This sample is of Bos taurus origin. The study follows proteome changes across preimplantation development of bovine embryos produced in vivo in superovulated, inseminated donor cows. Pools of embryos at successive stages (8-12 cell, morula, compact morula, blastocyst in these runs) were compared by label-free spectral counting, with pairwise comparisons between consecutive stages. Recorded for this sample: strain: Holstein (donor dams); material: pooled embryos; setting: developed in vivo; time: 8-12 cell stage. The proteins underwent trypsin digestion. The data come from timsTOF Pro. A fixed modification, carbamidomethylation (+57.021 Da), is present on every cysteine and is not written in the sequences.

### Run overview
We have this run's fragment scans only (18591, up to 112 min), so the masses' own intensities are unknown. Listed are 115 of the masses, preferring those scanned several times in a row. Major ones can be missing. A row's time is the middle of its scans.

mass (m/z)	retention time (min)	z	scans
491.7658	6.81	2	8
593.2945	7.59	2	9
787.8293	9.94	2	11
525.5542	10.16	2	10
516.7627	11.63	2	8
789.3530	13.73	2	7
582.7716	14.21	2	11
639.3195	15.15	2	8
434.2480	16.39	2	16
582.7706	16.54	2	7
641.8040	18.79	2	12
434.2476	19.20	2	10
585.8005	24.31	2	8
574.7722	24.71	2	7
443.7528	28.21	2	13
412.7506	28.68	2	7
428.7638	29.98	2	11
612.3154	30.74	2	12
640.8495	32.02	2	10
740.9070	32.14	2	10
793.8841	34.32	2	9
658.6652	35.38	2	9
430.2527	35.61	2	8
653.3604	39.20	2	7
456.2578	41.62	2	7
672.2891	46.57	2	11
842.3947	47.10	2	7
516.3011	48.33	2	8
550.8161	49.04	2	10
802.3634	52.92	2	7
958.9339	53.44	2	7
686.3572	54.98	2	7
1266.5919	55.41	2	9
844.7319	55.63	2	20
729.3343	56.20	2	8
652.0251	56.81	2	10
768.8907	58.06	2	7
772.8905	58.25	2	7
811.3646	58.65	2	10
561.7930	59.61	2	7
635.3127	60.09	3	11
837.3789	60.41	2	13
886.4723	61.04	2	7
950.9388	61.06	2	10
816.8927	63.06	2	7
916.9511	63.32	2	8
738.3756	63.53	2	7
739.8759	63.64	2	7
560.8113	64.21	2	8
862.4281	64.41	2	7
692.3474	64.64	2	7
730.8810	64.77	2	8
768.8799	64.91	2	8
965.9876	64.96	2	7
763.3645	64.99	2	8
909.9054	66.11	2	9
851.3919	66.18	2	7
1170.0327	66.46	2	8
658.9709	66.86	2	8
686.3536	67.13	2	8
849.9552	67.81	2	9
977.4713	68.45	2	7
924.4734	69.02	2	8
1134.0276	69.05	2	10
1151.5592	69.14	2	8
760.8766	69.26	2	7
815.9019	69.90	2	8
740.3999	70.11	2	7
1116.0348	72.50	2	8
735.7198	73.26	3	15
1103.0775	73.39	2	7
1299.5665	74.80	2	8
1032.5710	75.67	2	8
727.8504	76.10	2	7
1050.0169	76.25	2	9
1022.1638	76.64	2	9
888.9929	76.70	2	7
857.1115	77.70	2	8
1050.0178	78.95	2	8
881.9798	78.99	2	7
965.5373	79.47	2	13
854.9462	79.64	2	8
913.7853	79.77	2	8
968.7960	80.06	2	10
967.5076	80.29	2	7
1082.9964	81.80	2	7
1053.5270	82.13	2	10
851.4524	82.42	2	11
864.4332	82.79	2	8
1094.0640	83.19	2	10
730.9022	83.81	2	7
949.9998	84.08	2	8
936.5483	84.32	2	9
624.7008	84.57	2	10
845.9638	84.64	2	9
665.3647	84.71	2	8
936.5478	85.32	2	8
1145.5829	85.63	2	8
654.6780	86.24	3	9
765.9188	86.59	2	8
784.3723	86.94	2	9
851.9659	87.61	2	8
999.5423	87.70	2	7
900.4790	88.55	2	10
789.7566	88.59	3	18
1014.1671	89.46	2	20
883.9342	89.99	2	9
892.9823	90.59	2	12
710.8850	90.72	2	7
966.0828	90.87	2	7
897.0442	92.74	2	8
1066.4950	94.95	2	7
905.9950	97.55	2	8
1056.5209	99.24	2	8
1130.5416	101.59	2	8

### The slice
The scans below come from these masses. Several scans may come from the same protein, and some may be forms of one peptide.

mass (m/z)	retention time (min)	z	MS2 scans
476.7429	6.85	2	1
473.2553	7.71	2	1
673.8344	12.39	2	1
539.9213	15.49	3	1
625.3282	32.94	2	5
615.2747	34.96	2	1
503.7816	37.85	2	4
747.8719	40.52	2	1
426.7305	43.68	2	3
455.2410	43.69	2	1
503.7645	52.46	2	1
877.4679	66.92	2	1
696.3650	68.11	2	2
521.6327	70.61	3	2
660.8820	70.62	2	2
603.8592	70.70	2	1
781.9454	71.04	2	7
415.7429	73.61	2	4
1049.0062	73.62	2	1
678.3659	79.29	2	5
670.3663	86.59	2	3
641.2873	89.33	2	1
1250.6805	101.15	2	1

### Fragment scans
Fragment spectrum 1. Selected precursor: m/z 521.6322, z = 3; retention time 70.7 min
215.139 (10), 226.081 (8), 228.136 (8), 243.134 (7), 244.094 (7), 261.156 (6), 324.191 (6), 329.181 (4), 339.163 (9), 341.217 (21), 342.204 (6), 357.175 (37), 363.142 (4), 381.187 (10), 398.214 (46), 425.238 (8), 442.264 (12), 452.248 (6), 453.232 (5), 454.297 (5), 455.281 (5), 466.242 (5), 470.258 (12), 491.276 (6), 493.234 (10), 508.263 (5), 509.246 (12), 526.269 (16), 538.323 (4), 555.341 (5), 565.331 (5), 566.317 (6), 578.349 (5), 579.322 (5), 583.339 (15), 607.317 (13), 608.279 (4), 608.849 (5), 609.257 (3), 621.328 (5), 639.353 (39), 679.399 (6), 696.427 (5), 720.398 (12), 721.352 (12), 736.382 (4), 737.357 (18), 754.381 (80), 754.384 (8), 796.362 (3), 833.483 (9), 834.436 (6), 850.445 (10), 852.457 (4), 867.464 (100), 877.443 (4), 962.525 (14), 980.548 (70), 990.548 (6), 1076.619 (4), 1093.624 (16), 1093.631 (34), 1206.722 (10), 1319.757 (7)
Assignment: LENLLLLDLQHNK
ID confidence: very strong, 99%
Annotated peaks: 215.139 a2 | 243.134 b2 | 261.156 y2 | 329.181 a3 | 339.163 b3-H2O | 341.217 NLL internal | 357.175 b3 | 381.187 y3-NH3 | 398.214 y3 | 425.238 y7-H2O++ | 442.264 a4 | 452.248 b4-H2O | 453.232 b4-NH3 | 454.297 NLLL internal | 455.281 LLLD internal | 470.258 b4 | 508.263 y4-H2O | 509.246 y4-NH3 | 526.269 y4 | 538.323 y9-H2O++ | 565.331 b5-H2O | 566.317 b5-NH3 | 583.339 b5 | 639.353 y5 | 679.399 b6-NH3 | 696.427 b6 | 736.382 y6-H2O | 737.357 y6-NH3 | 754.384 y6 | 850.445 y7-NH3 | 867.464 y7 | 962.525 y8-H2O | 980.548 y8 | 1076.619 y9-NH3 | 1093.631 y9 | 1206.722 y10

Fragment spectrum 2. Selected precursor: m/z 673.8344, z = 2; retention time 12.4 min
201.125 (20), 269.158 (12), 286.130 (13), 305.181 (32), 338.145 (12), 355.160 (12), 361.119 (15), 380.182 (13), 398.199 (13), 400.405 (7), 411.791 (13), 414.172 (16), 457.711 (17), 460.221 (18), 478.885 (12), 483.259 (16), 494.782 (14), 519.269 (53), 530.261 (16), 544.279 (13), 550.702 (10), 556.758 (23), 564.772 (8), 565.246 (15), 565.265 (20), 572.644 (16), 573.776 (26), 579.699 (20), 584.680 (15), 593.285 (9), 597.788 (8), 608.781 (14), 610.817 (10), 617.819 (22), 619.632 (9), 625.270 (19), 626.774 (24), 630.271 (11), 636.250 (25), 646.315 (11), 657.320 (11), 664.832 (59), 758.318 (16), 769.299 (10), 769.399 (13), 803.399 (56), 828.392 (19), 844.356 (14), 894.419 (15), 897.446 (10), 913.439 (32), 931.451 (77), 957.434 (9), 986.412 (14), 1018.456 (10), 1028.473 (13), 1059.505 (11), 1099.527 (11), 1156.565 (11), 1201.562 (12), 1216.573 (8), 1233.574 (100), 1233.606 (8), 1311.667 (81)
Assignment: LSSQQFHEAATK
ID confidence: very strong, 99%
Annotated peaks: 201.125 b2 | 338.145 HEA internal | 398.199 b4-H2O | 414.172 FHE internal | 457.711 y8-NH3++ | 519.269 y5 | 530.261 y9++ | 564.772 y10-H2O++ | 565.265 y10-NH3++ | 573.776 y10++ | 608.781 y11-NH3++ | 664.832 prec-H2O++ | 803.399 y7 | 828.392 b7 | 913.439 y8-H2O | 931.451 y8 | 957.434 b8 | 1028.473 b9 | 1059.505 y9 | 1233.574 y11

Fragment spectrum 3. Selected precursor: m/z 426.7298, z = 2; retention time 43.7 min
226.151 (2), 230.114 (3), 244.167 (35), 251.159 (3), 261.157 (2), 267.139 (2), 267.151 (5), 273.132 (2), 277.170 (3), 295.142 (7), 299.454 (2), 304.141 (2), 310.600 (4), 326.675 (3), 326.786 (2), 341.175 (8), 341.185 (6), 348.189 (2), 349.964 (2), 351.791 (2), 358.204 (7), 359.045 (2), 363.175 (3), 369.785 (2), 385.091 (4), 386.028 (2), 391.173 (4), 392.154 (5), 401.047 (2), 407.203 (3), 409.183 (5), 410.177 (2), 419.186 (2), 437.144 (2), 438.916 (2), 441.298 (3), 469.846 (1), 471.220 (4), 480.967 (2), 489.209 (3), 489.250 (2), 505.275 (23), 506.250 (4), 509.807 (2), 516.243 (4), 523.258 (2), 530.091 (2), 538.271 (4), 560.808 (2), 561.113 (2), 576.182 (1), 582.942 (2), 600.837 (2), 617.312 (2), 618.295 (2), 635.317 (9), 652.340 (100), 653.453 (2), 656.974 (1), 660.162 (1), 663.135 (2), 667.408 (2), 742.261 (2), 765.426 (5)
Assignment: SLFFNPK
ID confidence: very strong, 99%
Annotated peaks: 244.167 y2 | 261.157 LF internal | 295.142 FF internal | 326.675 y5++ | 341.185 y3-NH3 | 348.189 b3 | 358.204 y3 | 409.183 FFN internal | 505.275 y4 | 635.317 y5-NH3 | 652.340 y5 | 765.426 y6

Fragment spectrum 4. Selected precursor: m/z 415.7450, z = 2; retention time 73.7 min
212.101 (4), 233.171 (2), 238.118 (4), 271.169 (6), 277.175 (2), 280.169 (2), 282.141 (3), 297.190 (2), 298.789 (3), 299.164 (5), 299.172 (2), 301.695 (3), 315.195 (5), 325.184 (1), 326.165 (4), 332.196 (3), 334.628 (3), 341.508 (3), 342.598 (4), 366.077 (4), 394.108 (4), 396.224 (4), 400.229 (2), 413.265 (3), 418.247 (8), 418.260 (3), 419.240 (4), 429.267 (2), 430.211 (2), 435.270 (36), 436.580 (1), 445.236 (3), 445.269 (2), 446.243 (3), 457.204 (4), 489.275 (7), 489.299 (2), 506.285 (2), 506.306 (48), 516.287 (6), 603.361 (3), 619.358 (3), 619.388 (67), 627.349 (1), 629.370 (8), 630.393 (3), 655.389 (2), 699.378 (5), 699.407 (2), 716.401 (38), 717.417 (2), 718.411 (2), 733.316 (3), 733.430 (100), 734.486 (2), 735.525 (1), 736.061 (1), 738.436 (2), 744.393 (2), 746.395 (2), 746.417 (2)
Assignment: PNLAFIR
ID confidence: strong, 90%
Annotated peaks: 212.101 b2 | 297.190 a3 | 299.172 NLA internal | 325.184 b3 | 332.196 LAF internal | 396.224 b4 | 418.247 y3-NH3 | 435.270 y3 | 489.275 y4-NH3 | 506.306 y4 | 619.388 y5 | 716.401 y6-NH3 | 733.430 y6

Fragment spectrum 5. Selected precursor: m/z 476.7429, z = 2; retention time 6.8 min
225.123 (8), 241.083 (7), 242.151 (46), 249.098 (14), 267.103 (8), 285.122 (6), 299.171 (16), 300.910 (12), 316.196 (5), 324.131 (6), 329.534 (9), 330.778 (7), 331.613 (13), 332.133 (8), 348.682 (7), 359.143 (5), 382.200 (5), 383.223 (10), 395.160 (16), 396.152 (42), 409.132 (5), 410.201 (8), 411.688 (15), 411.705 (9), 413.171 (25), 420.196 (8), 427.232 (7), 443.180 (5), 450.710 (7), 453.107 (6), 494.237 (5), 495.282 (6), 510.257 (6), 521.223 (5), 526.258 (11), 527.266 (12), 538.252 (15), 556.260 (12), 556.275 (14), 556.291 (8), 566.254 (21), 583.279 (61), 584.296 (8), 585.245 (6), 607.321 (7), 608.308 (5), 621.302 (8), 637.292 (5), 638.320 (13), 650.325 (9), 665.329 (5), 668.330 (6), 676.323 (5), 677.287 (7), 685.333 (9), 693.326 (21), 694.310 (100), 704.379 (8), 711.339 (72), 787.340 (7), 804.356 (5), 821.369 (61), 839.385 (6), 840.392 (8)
Assignment: IQQGIQEH
ID confidence: very strong, 99%
Annotated peaks: 225.123 b2-NH3 | 242.151 b2 | 267.103 y2-H2O | 285.122 y2 | 299.171 QGI internal | 395.160 y3-H2O | 396.152 y3-NH3 | 410.201 b4-NH3 | 411.688 y7-NH3++ | 413.171 y3 | 420.196 y7++ | 427.232 b4 | 526.258 y4 | 566.254 y5-NH3 | 583.279 y5 | 693.326 y6-H2O | 694.310 y6-NH3 | 711.339 y6 | 821.369 y7-H2O | 839.385 y7

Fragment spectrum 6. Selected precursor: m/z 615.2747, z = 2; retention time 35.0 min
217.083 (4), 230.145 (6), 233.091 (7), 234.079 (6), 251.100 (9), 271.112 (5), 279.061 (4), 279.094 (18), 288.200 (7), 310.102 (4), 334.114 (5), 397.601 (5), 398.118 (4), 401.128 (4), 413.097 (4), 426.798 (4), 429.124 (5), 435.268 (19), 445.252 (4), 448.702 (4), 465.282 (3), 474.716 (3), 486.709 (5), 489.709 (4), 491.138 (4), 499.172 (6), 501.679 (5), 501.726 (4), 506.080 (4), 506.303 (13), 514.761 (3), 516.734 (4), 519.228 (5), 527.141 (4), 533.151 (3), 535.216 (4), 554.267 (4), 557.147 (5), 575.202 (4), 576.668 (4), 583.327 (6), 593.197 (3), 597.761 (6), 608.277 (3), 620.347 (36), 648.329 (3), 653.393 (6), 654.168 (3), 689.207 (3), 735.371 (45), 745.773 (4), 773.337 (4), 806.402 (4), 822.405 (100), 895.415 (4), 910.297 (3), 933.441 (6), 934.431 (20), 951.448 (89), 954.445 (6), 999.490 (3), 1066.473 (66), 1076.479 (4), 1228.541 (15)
Assignment: YDESDNAFIR
ID confidence: very strong, 99%
Annotated peaks: 251.100 a2 | 279.094 b2 | 288.200 y2 | 435.268 y3 | 506.303 y4 | 620.347 y5 | 735.371 y6 | 822.405 y7 | 933.441 y8-H2O | 951.448 y8 | 1066.473 y9

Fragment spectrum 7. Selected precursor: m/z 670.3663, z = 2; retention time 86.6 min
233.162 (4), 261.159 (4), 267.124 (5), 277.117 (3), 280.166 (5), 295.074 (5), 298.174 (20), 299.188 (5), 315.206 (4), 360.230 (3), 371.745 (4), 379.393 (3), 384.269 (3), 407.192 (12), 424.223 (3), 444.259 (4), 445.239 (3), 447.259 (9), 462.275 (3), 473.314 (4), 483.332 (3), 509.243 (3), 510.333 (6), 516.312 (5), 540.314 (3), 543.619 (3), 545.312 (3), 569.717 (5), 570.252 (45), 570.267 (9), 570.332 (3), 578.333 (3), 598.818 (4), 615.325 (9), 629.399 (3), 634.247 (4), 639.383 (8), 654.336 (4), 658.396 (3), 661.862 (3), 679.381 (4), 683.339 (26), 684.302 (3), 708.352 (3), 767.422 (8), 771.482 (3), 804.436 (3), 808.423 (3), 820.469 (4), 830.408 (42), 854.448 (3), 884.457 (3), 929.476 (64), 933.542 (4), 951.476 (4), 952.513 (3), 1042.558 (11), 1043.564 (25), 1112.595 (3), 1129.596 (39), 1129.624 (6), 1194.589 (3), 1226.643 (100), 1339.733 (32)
Assignment: LPSLVFLYMEK
ID confidence: very strong, 99%
Annotated peaks: 233.162 FL-CO internal | 261.159 FL internal | 280.166 b3-H2O | 298.174 b3 | 407.192 y3 | 424.223 FLY internal | 447.259 SLVF internal | 473.314 LVFL internal | 570.252 y4 | 639.383 b6-H2O | 661.862 prec-NH3++ | 683.339 y5 | 830.408 y6 | 929.476 y7 | 933.542 b8 | 1042.558 y8 | 1129.596 y9 | 1226.643 y10 | 1339.733 prec

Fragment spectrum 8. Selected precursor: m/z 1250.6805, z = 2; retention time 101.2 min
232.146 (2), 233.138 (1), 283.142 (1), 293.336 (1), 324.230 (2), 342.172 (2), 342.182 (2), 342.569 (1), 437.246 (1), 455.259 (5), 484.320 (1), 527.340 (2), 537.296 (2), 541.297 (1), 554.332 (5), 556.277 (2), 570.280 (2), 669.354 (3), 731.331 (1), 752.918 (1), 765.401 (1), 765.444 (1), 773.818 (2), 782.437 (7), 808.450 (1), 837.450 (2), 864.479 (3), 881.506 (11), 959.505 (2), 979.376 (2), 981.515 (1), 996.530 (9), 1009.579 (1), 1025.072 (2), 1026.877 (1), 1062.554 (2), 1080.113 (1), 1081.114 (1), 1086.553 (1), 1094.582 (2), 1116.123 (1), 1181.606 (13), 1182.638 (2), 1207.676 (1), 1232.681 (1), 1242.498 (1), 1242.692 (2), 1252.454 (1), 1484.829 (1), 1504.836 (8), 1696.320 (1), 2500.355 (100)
Assignment: NGVAIVDIVDPLISLSGEYSIIGR
ID confidence: strong, 90%
Annotated peaks: 342.172 b4 | 437.246 b5-H2O | 455.259 b5 | 537.296 b6-NH3 | 554.332 b6 | 669.354 b7 | 752.918 y14++ | 765.401 b8-NH3 | 782.437 b8 | 837.450 y7 | 864.479 b9-NH3 | 881.506 b9 | 996.530 b10 | 1080.113 y20++ | 1094.582 y10 | 1181.606 y11 | 1504.836 y14 | 2500.355 prec

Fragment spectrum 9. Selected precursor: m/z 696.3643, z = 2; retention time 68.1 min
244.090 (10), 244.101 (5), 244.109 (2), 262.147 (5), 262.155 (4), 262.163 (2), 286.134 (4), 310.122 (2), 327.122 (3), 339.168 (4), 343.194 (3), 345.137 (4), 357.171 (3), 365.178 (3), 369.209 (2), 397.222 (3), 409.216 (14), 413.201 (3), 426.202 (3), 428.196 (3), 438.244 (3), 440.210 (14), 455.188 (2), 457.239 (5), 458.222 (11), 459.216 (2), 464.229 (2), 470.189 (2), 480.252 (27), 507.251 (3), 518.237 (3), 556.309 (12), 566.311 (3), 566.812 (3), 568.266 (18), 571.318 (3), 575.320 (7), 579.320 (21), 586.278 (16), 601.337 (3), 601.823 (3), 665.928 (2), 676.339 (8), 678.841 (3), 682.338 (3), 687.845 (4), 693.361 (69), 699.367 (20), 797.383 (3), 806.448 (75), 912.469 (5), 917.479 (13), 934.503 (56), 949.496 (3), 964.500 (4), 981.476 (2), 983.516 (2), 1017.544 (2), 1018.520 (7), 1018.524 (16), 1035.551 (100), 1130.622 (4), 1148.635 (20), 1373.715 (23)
Assignment: DGALTQLNVAFSR
ID confidence: very strong, 99%
Annotated peaks: 244.090 b3 | 262.147 y2 | 339.168 b4-H2O | 343.194 LTQ internal | 357.171 b4 | 409.216 y3 | 440.210 b5-H2O | 457.239 TQLN internal | 458.222 b5 | 480.252 y4 | 566.311 y10-NH3++ | 566.812 y10-NH3++ 13C | 568.266 b6-H2O | 579.320 y5 | 586.278 b6 | 601.337 y11-H2O++ | 601.823 y11-NH3++ | 676.339 y6-NH3 | 682.338 b7-NH3 | 687.845 prec-NH3++ | 693.361 y6 | 699.367 b7 | 806.448 y7 | 912.469 b9 | 917.479 y8-NH3 | 934.503 y8 | 983.516 b10 | 1017.544 y9-H2O | 1018.524 y9-NH3 | 1035.551 y9 | 1130.622 y10-H2O | 1148.635 y10

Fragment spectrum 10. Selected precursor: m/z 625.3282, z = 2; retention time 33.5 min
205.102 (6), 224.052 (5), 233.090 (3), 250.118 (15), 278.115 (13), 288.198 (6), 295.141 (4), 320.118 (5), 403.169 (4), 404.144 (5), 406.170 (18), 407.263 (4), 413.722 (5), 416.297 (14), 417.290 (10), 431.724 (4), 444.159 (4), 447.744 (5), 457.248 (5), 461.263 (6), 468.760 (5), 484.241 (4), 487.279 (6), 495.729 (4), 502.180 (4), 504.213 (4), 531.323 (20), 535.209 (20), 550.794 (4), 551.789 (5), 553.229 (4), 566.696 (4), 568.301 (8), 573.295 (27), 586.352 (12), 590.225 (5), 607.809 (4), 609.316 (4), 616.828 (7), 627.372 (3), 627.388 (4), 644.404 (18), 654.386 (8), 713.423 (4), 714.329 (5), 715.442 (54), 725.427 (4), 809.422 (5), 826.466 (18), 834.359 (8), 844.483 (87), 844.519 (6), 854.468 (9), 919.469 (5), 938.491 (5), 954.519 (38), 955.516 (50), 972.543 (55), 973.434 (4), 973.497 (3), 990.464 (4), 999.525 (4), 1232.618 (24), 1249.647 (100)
Assignment: NYQEALDRLK
ID confidence: very strong, 99%
Annotated peaks: 250.118 a2 | 278.115 b2 | 406.170 b3 | 416.297 y3 | 495.729 b8++ | 531.323 y4 | 535.209 b4 | 568.301 y9++ | 627.372 y5-NH3 | 644.404 y5 | 715.442 y6 | 826.466 y7-H2O | 834.359 b7 | 844.483 y7 | 955.516 y8-NH3 | 972.543 y8 | 973.434 b8-NH3 | 990.464 b8 | 1249.647 prec

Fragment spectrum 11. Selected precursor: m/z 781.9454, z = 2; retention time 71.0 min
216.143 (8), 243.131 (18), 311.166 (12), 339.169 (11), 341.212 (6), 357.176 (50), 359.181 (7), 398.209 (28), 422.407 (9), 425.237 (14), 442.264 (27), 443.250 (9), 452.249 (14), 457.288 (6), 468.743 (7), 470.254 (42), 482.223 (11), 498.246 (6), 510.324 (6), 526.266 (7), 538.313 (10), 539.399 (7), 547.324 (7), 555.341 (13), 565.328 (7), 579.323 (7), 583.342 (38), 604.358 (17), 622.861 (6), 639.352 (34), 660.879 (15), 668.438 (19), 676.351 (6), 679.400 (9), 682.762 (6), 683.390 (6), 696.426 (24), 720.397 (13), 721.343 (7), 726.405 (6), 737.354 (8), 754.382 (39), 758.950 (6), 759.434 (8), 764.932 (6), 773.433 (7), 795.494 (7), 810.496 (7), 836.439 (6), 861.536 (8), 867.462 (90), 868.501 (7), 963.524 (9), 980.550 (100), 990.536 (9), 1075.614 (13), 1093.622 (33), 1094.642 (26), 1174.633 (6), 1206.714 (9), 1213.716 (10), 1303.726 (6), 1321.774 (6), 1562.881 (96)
Same neutral mass as scan 1, in a different charge state and at about the same time. Shared peaks include scan 1's y3, y4, y5, y6, y7, y8, y9 and y10.
Assignment: LENLLLLDLQHNK
ID confidence: very strong, 99%
Annotated peaks: 243.131 b2 | 339.169 b3-H2O | 357.176 b3 | 398.209 y3 | 425.237 y7-H2O++ | 442.264 a4 | 452.249 b4-H2O | 470.254 b4 | 526.266 y4 | 538.313 y9-H2O++ | 547.324 y9++ | 565.328 b5-H2O | 583.342 b5 | 639.352 y5 | 660.879 y11++ | 679.400 b6-NH3 | 696.426 b6 | 737.354 y6-NH3 | 754.382 y6 | 773.433 prec-NH3++ | 867.462 y7 | 963.524 y8-NH3 | 980.550 y8 | 1075.614 y9-H2O | 1093.622 y9 | 1206.714 y10 | 1303.726 y11-NH3 | 1562.881 prec

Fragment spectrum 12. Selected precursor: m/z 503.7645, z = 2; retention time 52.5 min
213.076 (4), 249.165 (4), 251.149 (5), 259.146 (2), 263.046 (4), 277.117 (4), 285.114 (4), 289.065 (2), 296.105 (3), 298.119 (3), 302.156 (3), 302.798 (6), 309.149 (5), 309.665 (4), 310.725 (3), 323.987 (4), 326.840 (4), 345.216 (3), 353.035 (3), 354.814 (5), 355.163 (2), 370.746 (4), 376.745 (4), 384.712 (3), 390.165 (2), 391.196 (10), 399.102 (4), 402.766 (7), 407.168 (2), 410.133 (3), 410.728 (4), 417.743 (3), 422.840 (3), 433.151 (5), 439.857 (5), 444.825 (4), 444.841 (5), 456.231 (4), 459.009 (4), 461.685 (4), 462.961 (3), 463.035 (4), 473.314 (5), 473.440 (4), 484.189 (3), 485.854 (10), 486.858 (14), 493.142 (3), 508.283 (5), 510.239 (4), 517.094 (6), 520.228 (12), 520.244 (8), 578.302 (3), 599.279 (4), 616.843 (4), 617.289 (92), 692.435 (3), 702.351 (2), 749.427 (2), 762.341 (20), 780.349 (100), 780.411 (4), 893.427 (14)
Assignment: LLYESPER
ID confidence: moderate, 75%
Annotated peaks: 309.149 y5++ | 599.279 y5-H2O | 617.289 y5 | 762.341 y6-H2O | 780.349 y6 | 893.427 y7

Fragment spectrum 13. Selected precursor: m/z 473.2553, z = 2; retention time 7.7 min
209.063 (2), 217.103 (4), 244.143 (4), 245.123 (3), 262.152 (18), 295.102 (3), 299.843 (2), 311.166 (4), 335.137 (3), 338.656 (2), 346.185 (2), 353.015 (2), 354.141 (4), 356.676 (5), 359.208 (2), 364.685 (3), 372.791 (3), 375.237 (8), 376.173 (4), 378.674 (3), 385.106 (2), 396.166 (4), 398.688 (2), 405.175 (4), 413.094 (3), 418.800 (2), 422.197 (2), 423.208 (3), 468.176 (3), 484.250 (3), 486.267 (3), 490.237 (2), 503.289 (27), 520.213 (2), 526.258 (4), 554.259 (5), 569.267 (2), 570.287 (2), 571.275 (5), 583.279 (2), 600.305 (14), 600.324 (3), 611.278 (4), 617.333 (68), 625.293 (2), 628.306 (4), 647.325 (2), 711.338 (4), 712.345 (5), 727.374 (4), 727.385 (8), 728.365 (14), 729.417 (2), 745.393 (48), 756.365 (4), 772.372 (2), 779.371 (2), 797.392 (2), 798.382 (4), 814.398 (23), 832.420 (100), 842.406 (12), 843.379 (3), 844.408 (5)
Assignment: LSQNQISR
ID confidence: very strong, 99%
Annotated peaks: 244.143 y2-H2O | 245.123 y2-NH3 | 262.152 y2 | 311.166 b3-H2O | 364.685 y6-NH3++ | 375.237 y3 | 484.250 QNQI internal | 486.267 y4-NH3 | 503.289 y4 | 554.259 b5-NH3 | 571.275 b5 | 600.305 y5-NH3 | 617.333 y5 | 727.385 y6-H2O | 728.365 y6-NH3 | 745.393 y6 | 814.398 y7-H2O | 832.420 y7

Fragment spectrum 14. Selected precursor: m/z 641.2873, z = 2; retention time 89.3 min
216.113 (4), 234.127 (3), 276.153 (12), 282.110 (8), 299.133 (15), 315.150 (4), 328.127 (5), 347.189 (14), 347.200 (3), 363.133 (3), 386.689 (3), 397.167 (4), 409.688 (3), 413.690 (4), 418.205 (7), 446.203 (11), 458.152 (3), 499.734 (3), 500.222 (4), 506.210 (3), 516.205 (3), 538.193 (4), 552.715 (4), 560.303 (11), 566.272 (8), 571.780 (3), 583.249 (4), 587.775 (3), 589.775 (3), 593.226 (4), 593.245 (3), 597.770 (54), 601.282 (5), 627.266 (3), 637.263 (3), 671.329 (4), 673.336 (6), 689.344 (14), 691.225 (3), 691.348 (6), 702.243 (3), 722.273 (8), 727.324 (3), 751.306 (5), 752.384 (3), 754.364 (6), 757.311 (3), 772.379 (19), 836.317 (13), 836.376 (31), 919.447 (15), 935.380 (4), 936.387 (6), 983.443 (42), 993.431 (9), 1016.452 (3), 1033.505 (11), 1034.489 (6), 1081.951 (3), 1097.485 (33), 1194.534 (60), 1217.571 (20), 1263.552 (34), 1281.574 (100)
Assignment: SPNFM[+15.9949]ENVAEK
ID confidence: very strong, 99%
Annotated peaks: 276.153 y2 | 282.110 b3-NH3 | 299.133 b3 | 347.189 y3 | 409.688 y7-H2O++ | 418.205 a4 | 446.203 b4 | 538.193 NFM[+15.9949]E internal | 560.303 y5 | 593.226 b5 | 597.770 y10++ | 671.329 y6-H2O | 689.344 y6 | 722.273 b6 | 772.379 y7-CH4SO | 836.317 b7 | 836.376 y7 | 919.447 y8-CH4SO | 935.380 b8 | 983.443 y8 | 1097.485 y9 | 1194.534 y10 | 1281.574 prec

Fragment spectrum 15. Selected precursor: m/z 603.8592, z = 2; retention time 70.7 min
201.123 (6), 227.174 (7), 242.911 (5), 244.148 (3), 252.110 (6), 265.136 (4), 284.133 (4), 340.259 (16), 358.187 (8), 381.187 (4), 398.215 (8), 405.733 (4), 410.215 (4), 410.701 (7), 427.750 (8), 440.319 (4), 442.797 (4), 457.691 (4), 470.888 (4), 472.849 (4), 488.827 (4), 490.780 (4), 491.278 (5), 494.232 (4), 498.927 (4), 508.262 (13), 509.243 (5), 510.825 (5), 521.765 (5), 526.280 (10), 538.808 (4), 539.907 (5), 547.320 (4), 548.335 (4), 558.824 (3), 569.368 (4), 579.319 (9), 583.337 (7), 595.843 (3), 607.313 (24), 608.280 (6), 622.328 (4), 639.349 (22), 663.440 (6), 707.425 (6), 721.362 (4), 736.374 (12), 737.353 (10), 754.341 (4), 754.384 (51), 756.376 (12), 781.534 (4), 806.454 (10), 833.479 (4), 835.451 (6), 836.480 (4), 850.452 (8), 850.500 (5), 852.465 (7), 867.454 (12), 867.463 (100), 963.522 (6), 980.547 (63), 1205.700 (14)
Against scan 1, the neutral mass is about 356.17 Da lighter. Recurring here: scan 1's y3, y4, y5, y6, y7 and y8. Shifted by that mass: scan 1's b5 to 227.174 (b2 here), b6 to 340.259 (b3 here).
Assignment: LLLLDLQHNK
ID confidence: very strong, 99%
Annotated peaks: 227.174 b2 | 252.110 HN internal | 340.259 b3 | 381.187 y3-NH3 | 398.215 y3 | 490.780 y8++ | 491.278 y8++ 13C | 494.232 DLQH internal | 508.262 y4-H2O | 509.243 y4-NH3 | 526.280 y4 | 538.808 y9-NH3++ | 547.320 y9++ | 622.328 y5-NH3 | 639.349 y5 | 663.440 b6-H2O | 736.374 y6-H2O | 737.353 y6-NH3 | 754.384 y6 | 850.452 y7-NH3 | 867.463 y7 | 963.522 y8-NH3 | 980.547 y8

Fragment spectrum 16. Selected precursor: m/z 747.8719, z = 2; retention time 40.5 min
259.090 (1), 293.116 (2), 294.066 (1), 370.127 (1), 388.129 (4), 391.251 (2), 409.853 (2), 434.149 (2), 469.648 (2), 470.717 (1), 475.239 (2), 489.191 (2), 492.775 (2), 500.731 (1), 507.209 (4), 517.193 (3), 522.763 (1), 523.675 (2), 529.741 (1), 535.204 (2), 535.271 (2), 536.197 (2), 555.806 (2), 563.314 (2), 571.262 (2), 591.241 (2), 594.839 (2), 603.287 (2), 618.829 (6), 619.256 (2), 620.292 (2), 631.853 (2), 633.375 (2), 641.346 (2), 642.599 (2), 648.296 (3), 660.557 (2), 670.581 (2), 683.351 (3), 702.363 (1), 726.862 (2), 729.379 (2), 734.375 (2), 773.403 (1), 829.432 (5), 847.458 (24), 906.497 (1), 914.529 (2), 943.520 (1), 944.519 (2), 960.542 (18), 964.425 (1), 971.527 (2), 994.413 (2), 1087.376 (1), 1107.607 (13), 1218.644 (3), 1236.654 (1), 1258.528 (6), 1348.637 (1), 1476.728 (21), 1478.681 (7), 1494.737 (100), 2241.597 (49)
Assignment: EEEFLTNELSRK
ID confidence: very strong, 99%
Annotated peaks: 259.090 b2 | 370.127 b3-H2O | 388.129 b3 | 507.209 a4 | 517.193 b4-H2O | 535.204 b4 | 618.829 y10++ | 620.292 a5 | 648.296 b5 | 683.351 y11++ | 729.379 y6-NH3 | 829.432 y7-H2O | 847.458 y7 | 943.520 y8-NH3 | 960.542 y8 | 1107.607 y9 | 1218.644 y10-H2O | 1236.654 y10 | 1348.637 b11 | 1494.737 prec

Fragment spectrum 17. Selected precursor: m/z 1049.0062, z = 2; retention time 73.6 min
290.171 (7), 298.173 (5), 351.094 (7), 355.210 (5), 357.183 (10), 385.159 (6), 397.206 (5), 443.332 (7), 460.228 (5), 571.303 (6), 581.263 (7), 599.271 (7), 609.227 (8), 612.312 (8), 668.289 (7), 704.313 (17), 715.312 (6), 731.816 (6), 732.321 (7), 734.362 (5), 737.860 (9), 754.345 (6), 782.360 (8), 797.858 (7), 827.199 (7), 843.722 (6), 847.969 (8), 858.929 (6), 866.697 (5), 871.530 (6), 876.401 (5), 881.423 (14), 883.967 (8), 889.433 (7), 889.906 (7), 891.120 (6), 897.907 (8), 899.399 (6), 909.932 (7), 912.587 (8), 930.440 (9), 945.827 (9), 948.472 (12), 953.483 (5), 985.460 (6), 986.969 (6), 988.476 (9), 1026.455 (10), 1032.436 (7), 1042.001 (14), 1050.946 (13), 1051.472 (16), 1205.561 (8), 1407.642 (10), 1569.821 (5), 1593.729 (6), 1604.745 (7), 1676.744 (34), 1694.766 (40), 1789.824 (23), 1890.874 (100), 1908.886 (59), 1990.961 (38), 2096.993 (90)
Assignment: LTDIQYGREESDWTITVA
ID confidence: strong, 90%
Annotated peaks: 290.171 y3 | 571.303 b5 | 704.313 b12++ | 734.362 b6 | 1205.561 b10 | 1407.642 b12 | 1593.729 b13 | 1676.744 b14-H2O | 1694.766 b14 | 1789.824 b15-H2O | 1890.874 b16-H2O | 1908.886 b16 | 1990.961 b17-NH3 | 2096.993 prec

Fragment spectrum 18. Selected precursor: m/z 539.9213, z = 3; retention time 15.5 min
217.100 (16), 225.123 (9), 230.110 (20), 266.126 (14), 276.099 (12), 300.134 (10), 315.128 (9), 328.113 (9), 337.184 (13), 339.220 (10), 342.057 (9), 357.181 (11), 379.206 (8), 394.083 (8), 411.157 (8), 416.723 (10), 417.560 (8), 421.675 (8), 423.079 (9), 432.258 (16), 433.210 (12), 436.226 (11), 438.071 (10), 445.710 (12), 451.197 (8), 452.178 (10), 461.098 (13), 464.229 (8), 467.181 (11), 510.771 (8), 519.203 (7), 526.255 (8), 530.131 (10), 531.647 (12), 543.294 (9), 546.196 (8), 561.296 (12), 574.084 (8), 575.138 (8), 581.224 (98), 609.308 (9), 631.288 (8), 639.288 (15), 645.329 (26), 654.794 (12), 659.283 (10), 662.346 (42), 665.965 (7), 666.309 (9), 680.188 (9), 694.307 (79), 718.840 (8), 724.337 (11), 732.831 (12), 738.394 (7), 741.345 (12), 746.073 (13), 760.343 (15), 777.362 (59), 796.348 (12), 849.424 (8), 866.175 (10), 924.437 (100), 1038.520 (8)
Assignment: HQEGEIFDTEREK
ID confidence: very strong, 99%
Annotated peaks: 266.126 b2 | 315.128 QEG internal | 432.258 y3 | 452.178 b4 | 543.294 y4-H2O | 561.296 y4 | 581.224 b5 | 645.329 y5-NH3 | 662.346 y5 | 694.307 b6 | 760.343 y6-NH3 | 777.362 y6 | 924.437 y7

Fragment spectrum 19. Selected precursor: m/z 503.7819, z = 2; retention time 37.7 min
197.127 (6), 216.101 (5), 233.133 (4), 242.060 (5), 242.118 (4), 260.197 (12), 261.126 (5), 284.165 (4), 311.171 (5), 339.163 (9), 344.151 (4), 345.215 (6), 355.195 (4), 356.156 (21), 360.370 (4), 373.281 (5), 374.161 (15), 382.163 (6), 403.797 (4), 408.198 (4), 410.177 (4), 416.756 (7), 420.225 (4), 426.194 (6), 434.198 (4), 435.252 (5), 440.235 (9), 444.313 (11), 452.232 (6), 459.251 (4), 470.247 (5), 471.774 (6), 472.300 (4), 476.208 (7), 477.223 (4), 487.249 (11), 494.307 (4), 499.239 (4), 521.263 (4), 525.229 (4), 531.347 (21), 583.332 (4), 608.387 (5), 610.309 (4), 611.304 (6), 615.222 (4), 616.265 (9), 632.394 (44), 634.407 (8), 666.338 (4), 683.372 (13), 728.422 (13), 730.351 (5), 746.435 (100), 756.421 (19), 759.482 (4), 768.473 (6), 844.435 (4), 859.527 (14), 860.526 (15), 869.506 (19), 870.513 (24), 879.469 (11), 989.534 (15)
Assignment: M[+15.9949]LNTSALLK
ID confidence: very strong, 99%
Annotated peaks: 197.127 b2-CH4SO | 233.133 a2 | 260.197 y2 | 261.126 b2 | 311.171 b3-CH4SO | 373.281 y3 | 444.313 y4 | 476.208 b4 | 531.347 y5 | 616.265 b6-H2O | 632.394 y6 | 683.372 b7-CH4SO | 728.422 y7-H2O | 730.351 b7-NH3 | 746.435 y7 | 859.527 y8 | 860.526 y8 13C

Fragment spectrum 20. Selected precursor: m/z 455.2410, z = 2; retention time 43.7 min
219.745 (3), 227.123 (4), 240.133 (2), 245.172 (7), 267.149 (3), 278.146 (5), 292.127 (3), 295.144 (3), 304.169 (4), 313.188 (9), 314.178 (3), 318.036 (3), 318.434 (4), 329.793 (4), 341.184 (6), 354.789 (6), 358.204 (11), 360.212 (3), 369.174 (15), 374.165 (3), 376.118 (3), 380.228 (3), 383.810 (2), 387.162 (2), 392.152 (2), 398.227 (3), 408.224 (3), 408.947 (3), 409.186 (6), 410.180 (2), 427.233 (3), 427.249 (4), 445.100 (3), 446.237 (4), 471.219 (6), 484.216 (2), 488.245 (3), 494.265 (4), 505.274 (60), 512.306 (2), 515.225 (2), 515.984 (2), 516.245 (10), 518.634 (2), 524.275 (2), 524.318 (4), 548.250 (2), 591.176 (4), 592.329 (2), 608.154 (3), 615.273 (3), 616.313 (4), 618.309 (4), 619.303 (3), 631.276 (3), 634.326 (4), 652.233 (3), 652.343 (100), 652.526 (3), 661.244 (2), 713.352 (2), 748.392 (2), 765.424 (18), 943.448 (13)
Compared with scan 3, the neutral mass is about 57.02 Da heavier. Recurring here: that scan's y3, y4, y5 and y6.
Assignment: GSLFFNPK
ID confidence: very strong, 99%
Annotated peaks: 240.133 b3-H2O | 267.149 FF-CO internal | 295.144 FF internal | 341.184 y3-NH3 | 358.204 y3 | 409.186 FFN internal | 446.237 prec-H2O++ | 488.245 y4-NH3 | 505.274 y4 | 652.343 y5 | 748.392 y6-NH3 | 765.424 y6

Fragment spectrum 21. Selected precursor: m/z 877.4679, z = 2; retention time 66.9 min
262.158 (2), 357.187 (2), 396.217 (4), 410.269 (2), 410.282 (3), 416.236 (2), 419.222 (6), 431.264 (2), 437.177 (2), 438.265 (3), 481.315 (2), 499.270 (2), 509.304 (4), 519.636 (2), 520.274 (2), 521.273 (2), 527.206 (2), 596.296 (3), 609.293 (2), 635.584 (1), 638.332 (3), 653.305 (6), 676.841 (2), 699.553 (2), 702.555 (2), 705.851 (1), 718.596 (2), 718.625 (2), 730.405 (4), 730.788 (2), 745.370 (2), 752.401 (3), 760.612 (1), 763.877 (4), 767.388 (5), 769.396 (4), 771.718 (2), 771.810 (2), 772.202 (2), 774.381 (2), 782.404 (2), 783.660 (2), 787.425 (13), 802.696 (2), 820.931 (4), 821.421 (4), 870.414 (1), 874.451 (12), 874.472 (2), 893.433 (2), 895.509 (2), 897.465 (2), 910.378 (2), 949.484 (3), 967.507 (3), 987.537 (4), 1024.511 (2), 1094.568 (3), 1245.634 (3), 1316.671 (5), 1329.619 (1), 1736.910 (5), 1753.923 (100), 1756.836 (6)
Assignment: LPQVAEEISGPLTSANK
ID confidence: very strong, 99%
Annotated peaks: 419.222 y4 | 438.265 b4 | 509.304 b5 | 520.274 y5 | 730.405 y7 | 763.877 y15-NH3++ | 767.388 b7 | 787.425 y8 | 820.931 y16++ | 874.472 y9 | 949.484 b9-H2O | 967.507 b9 | 987.537 y10 | 1024.511 b10 | 1245.634 y12 | 1316.671 y13 | 1753.923 prec

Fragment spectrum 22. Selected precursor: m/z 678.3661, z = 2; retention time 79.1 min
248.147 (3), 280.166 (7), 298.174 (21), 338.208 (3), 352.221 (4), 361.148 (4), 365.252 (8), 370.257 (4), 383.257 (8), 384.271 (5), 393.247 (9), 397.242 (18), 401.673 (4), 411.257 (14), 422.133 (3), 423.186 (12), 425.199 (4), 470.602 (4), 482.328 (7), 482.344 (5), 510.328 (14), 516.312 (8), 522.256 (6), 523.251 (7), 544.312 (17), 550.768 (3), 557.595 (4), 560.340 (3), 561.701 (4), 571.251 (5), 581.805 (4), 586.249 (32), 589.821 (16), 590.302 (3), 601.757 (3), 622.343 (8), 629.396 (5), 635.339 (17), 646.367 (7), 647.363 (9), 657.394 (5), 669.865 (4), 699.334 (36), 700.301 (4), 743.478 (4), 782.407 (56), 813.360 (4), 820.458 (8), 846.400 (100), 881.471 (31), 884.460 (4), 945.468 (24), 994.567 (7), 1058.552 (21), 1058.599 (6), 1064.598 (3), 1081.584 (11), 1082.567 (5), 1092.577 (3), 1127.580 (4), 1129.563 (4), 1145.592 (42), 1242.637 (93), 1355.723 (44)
Against scan 7, this peptide measures about 16.00 Da heavier. The peaks in common include that scan's b3. Shifted by that mass: that scan's y3 to 423.186, y4 to 586.249, y5 to 699.334, y6 to 846.400, y7 to 945.468.
Assignment: LPSLVFLYM[+15.9949]EK
ID confidence: very strong, 99%
Annotated peaks: 280.166 b3-H2O | 298.174 b3 | 393.247 b4-H2O | 397.242 PSLV internal | 411.257 b4 | 423.186 y3 | 482.328 a5 | 510.328 b5 | 522.256 y4-CH4SO | 544.312 PSLVF internal | 571.251 FLYM[+15.9949] internal | 586.249 y4 | 629.396 a6 | 635.339 y5-CH4SO | 646.367 prec-CH4SO++ | 657.394 b6 | 699.334 y5 | 782.407 y6-CH4SO | 846.400 y6 | 881.471 y7-CH4SO | 945.468 y7 | 1058.552 y8 | 1081.584 y9-CH4SO | 1127.580 y9-H2O | 1145.592 y9 | 1242.637 y10 | 1355.723 prec

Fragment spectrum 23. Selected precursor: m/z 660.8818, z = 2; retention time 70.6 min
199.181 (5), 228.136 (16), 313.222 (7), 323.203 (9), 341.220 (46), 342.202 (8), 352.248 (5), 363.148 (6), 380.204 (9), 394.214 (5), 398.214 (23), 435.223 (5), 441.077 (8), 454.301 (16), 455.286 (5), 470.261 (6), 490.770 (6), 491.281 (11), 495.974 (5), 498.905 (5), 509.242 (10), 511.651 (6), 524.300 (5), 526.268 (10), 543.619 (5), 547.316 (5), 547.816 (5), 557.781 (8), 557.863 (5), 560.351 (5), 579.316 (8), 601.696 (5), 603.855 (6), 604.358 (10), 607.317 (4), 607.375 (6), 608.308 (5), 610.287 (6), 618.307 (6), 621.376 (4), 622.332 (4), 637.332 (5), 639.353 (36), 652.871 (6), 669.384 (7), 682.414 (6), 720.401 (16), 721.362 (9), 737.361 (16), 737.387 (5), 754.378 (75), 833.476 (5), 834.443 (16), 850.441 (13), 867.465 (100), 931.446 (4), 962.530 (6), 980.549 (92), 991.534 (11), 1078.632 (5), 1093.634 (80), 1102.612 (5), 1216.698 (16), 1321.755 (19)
Compared with scan 15, this peptide measures about 114.05 Da heavier. Recurring here: that scan's y3, y4, y5, y6, y7, y8 and y9++. Shifted by that mass: scan 15's b2 to 341.220 (b3 here), b3 to 454.301 (b4 here).
Assignment: NLLLLDLQHNK
ID confidence: very strong, 99%
Annotated peaks: 228.136 b2 | 313.222 a3 | 323.203 b3-H2O | 341.220 b3 | 342.202 LLD internal | 380.204 y3-H2O | 398.214 y3 | 454.301 b4 | 455.286 LLLD internal | 470.261 LDLQ internal | 509.242 y4-NH3 | 526.268 y4 | 547.316 y9++ | 547.816 y9++ 13C | 579.316 b10-NH3++ | 603.855 y10++ | 622.332 y5-NH3 | 639.353 y5 | 682.414 b6 | 737.361 y6-NH3 | 754.378 y6 | 850.441 y7-NH3 | 867.465 y7 | 962.530 y8-H2O | 980.549 y8 | 1093.634 y9

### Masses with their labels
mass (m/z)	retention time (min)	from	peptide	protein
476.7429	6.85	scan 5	IQQGIQEH	TLE6
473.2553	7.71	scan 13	LSQNQISR	PRELP
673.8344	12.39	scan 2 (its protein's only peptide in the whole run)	LSSQQFHEAATK	CHCHD6 (rests on one peptide)
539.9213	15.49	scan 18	HQEGEIFDTEREK	RPL6
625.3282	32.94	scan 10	NYQEALDRLK	TLE6
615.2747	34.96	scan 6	YDESDNAFIR	TIMM44
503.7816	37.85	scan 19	M[+15.9949]LNTSALLK	CLU
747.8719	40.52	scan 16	EEEFLTNELSRK	CCDC6
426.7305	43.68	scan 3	SLFFNPK	CLU
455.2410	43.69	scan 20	GSLFFNPK	CLU
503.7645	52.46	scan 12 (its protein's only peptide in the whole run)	LLYESPER (uncertain)	TAP1, if the peptide is right (rests on one peptide)
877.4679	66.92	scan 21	LPQVAEEISGPLTSANK	FLOT1
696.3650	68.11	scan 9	DGALTQLNVAFSR	POR
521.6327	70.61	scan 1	LENLLLLDLQHNK	PRELP
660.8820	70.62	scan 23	NLLLLDLQHNK	PRELP
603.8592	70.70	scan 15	LLLLDLQHNK	PRELP
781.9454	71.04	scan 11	LENLLLLDLQHNK	PRELP
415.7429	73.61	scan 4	PNLAFIR	PRELP
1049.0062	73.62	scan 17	LTDIQYGREESDWTITVA	BCAT1
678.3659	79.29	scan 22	LPSLVFLYM[+15.9949]EK	a variant or close relative of PRELP
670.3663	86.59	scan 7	LPSLVFLYMEK	a variant or close relative of PRELP
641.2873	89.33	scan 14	SPNFM[+15.9949]ENVAEK	CLU
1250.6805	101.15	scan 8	NGVAIVDIVDPLISLSGEYSIIGR	SOD1

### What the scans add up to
- Scans 1, 4, 7, 11, 13, 15, 22 and 23: 6 peptides of Prolargin (PRELP, Q9GKN8) or of its close relatives.
- Scans 3, 14, 19 and 20: 4 peptides of Clusterin (CLU, P17697). These scans cover residues 209-216, 344-352 and 417-427 of its 439 residues.
- Scans 5 and 10: 2 peptides of Transducin-like enhancer protein 6 (TLE6, A0AAA9ST08). These scans cover residues 12-21 and 45-52 of its 604 residues.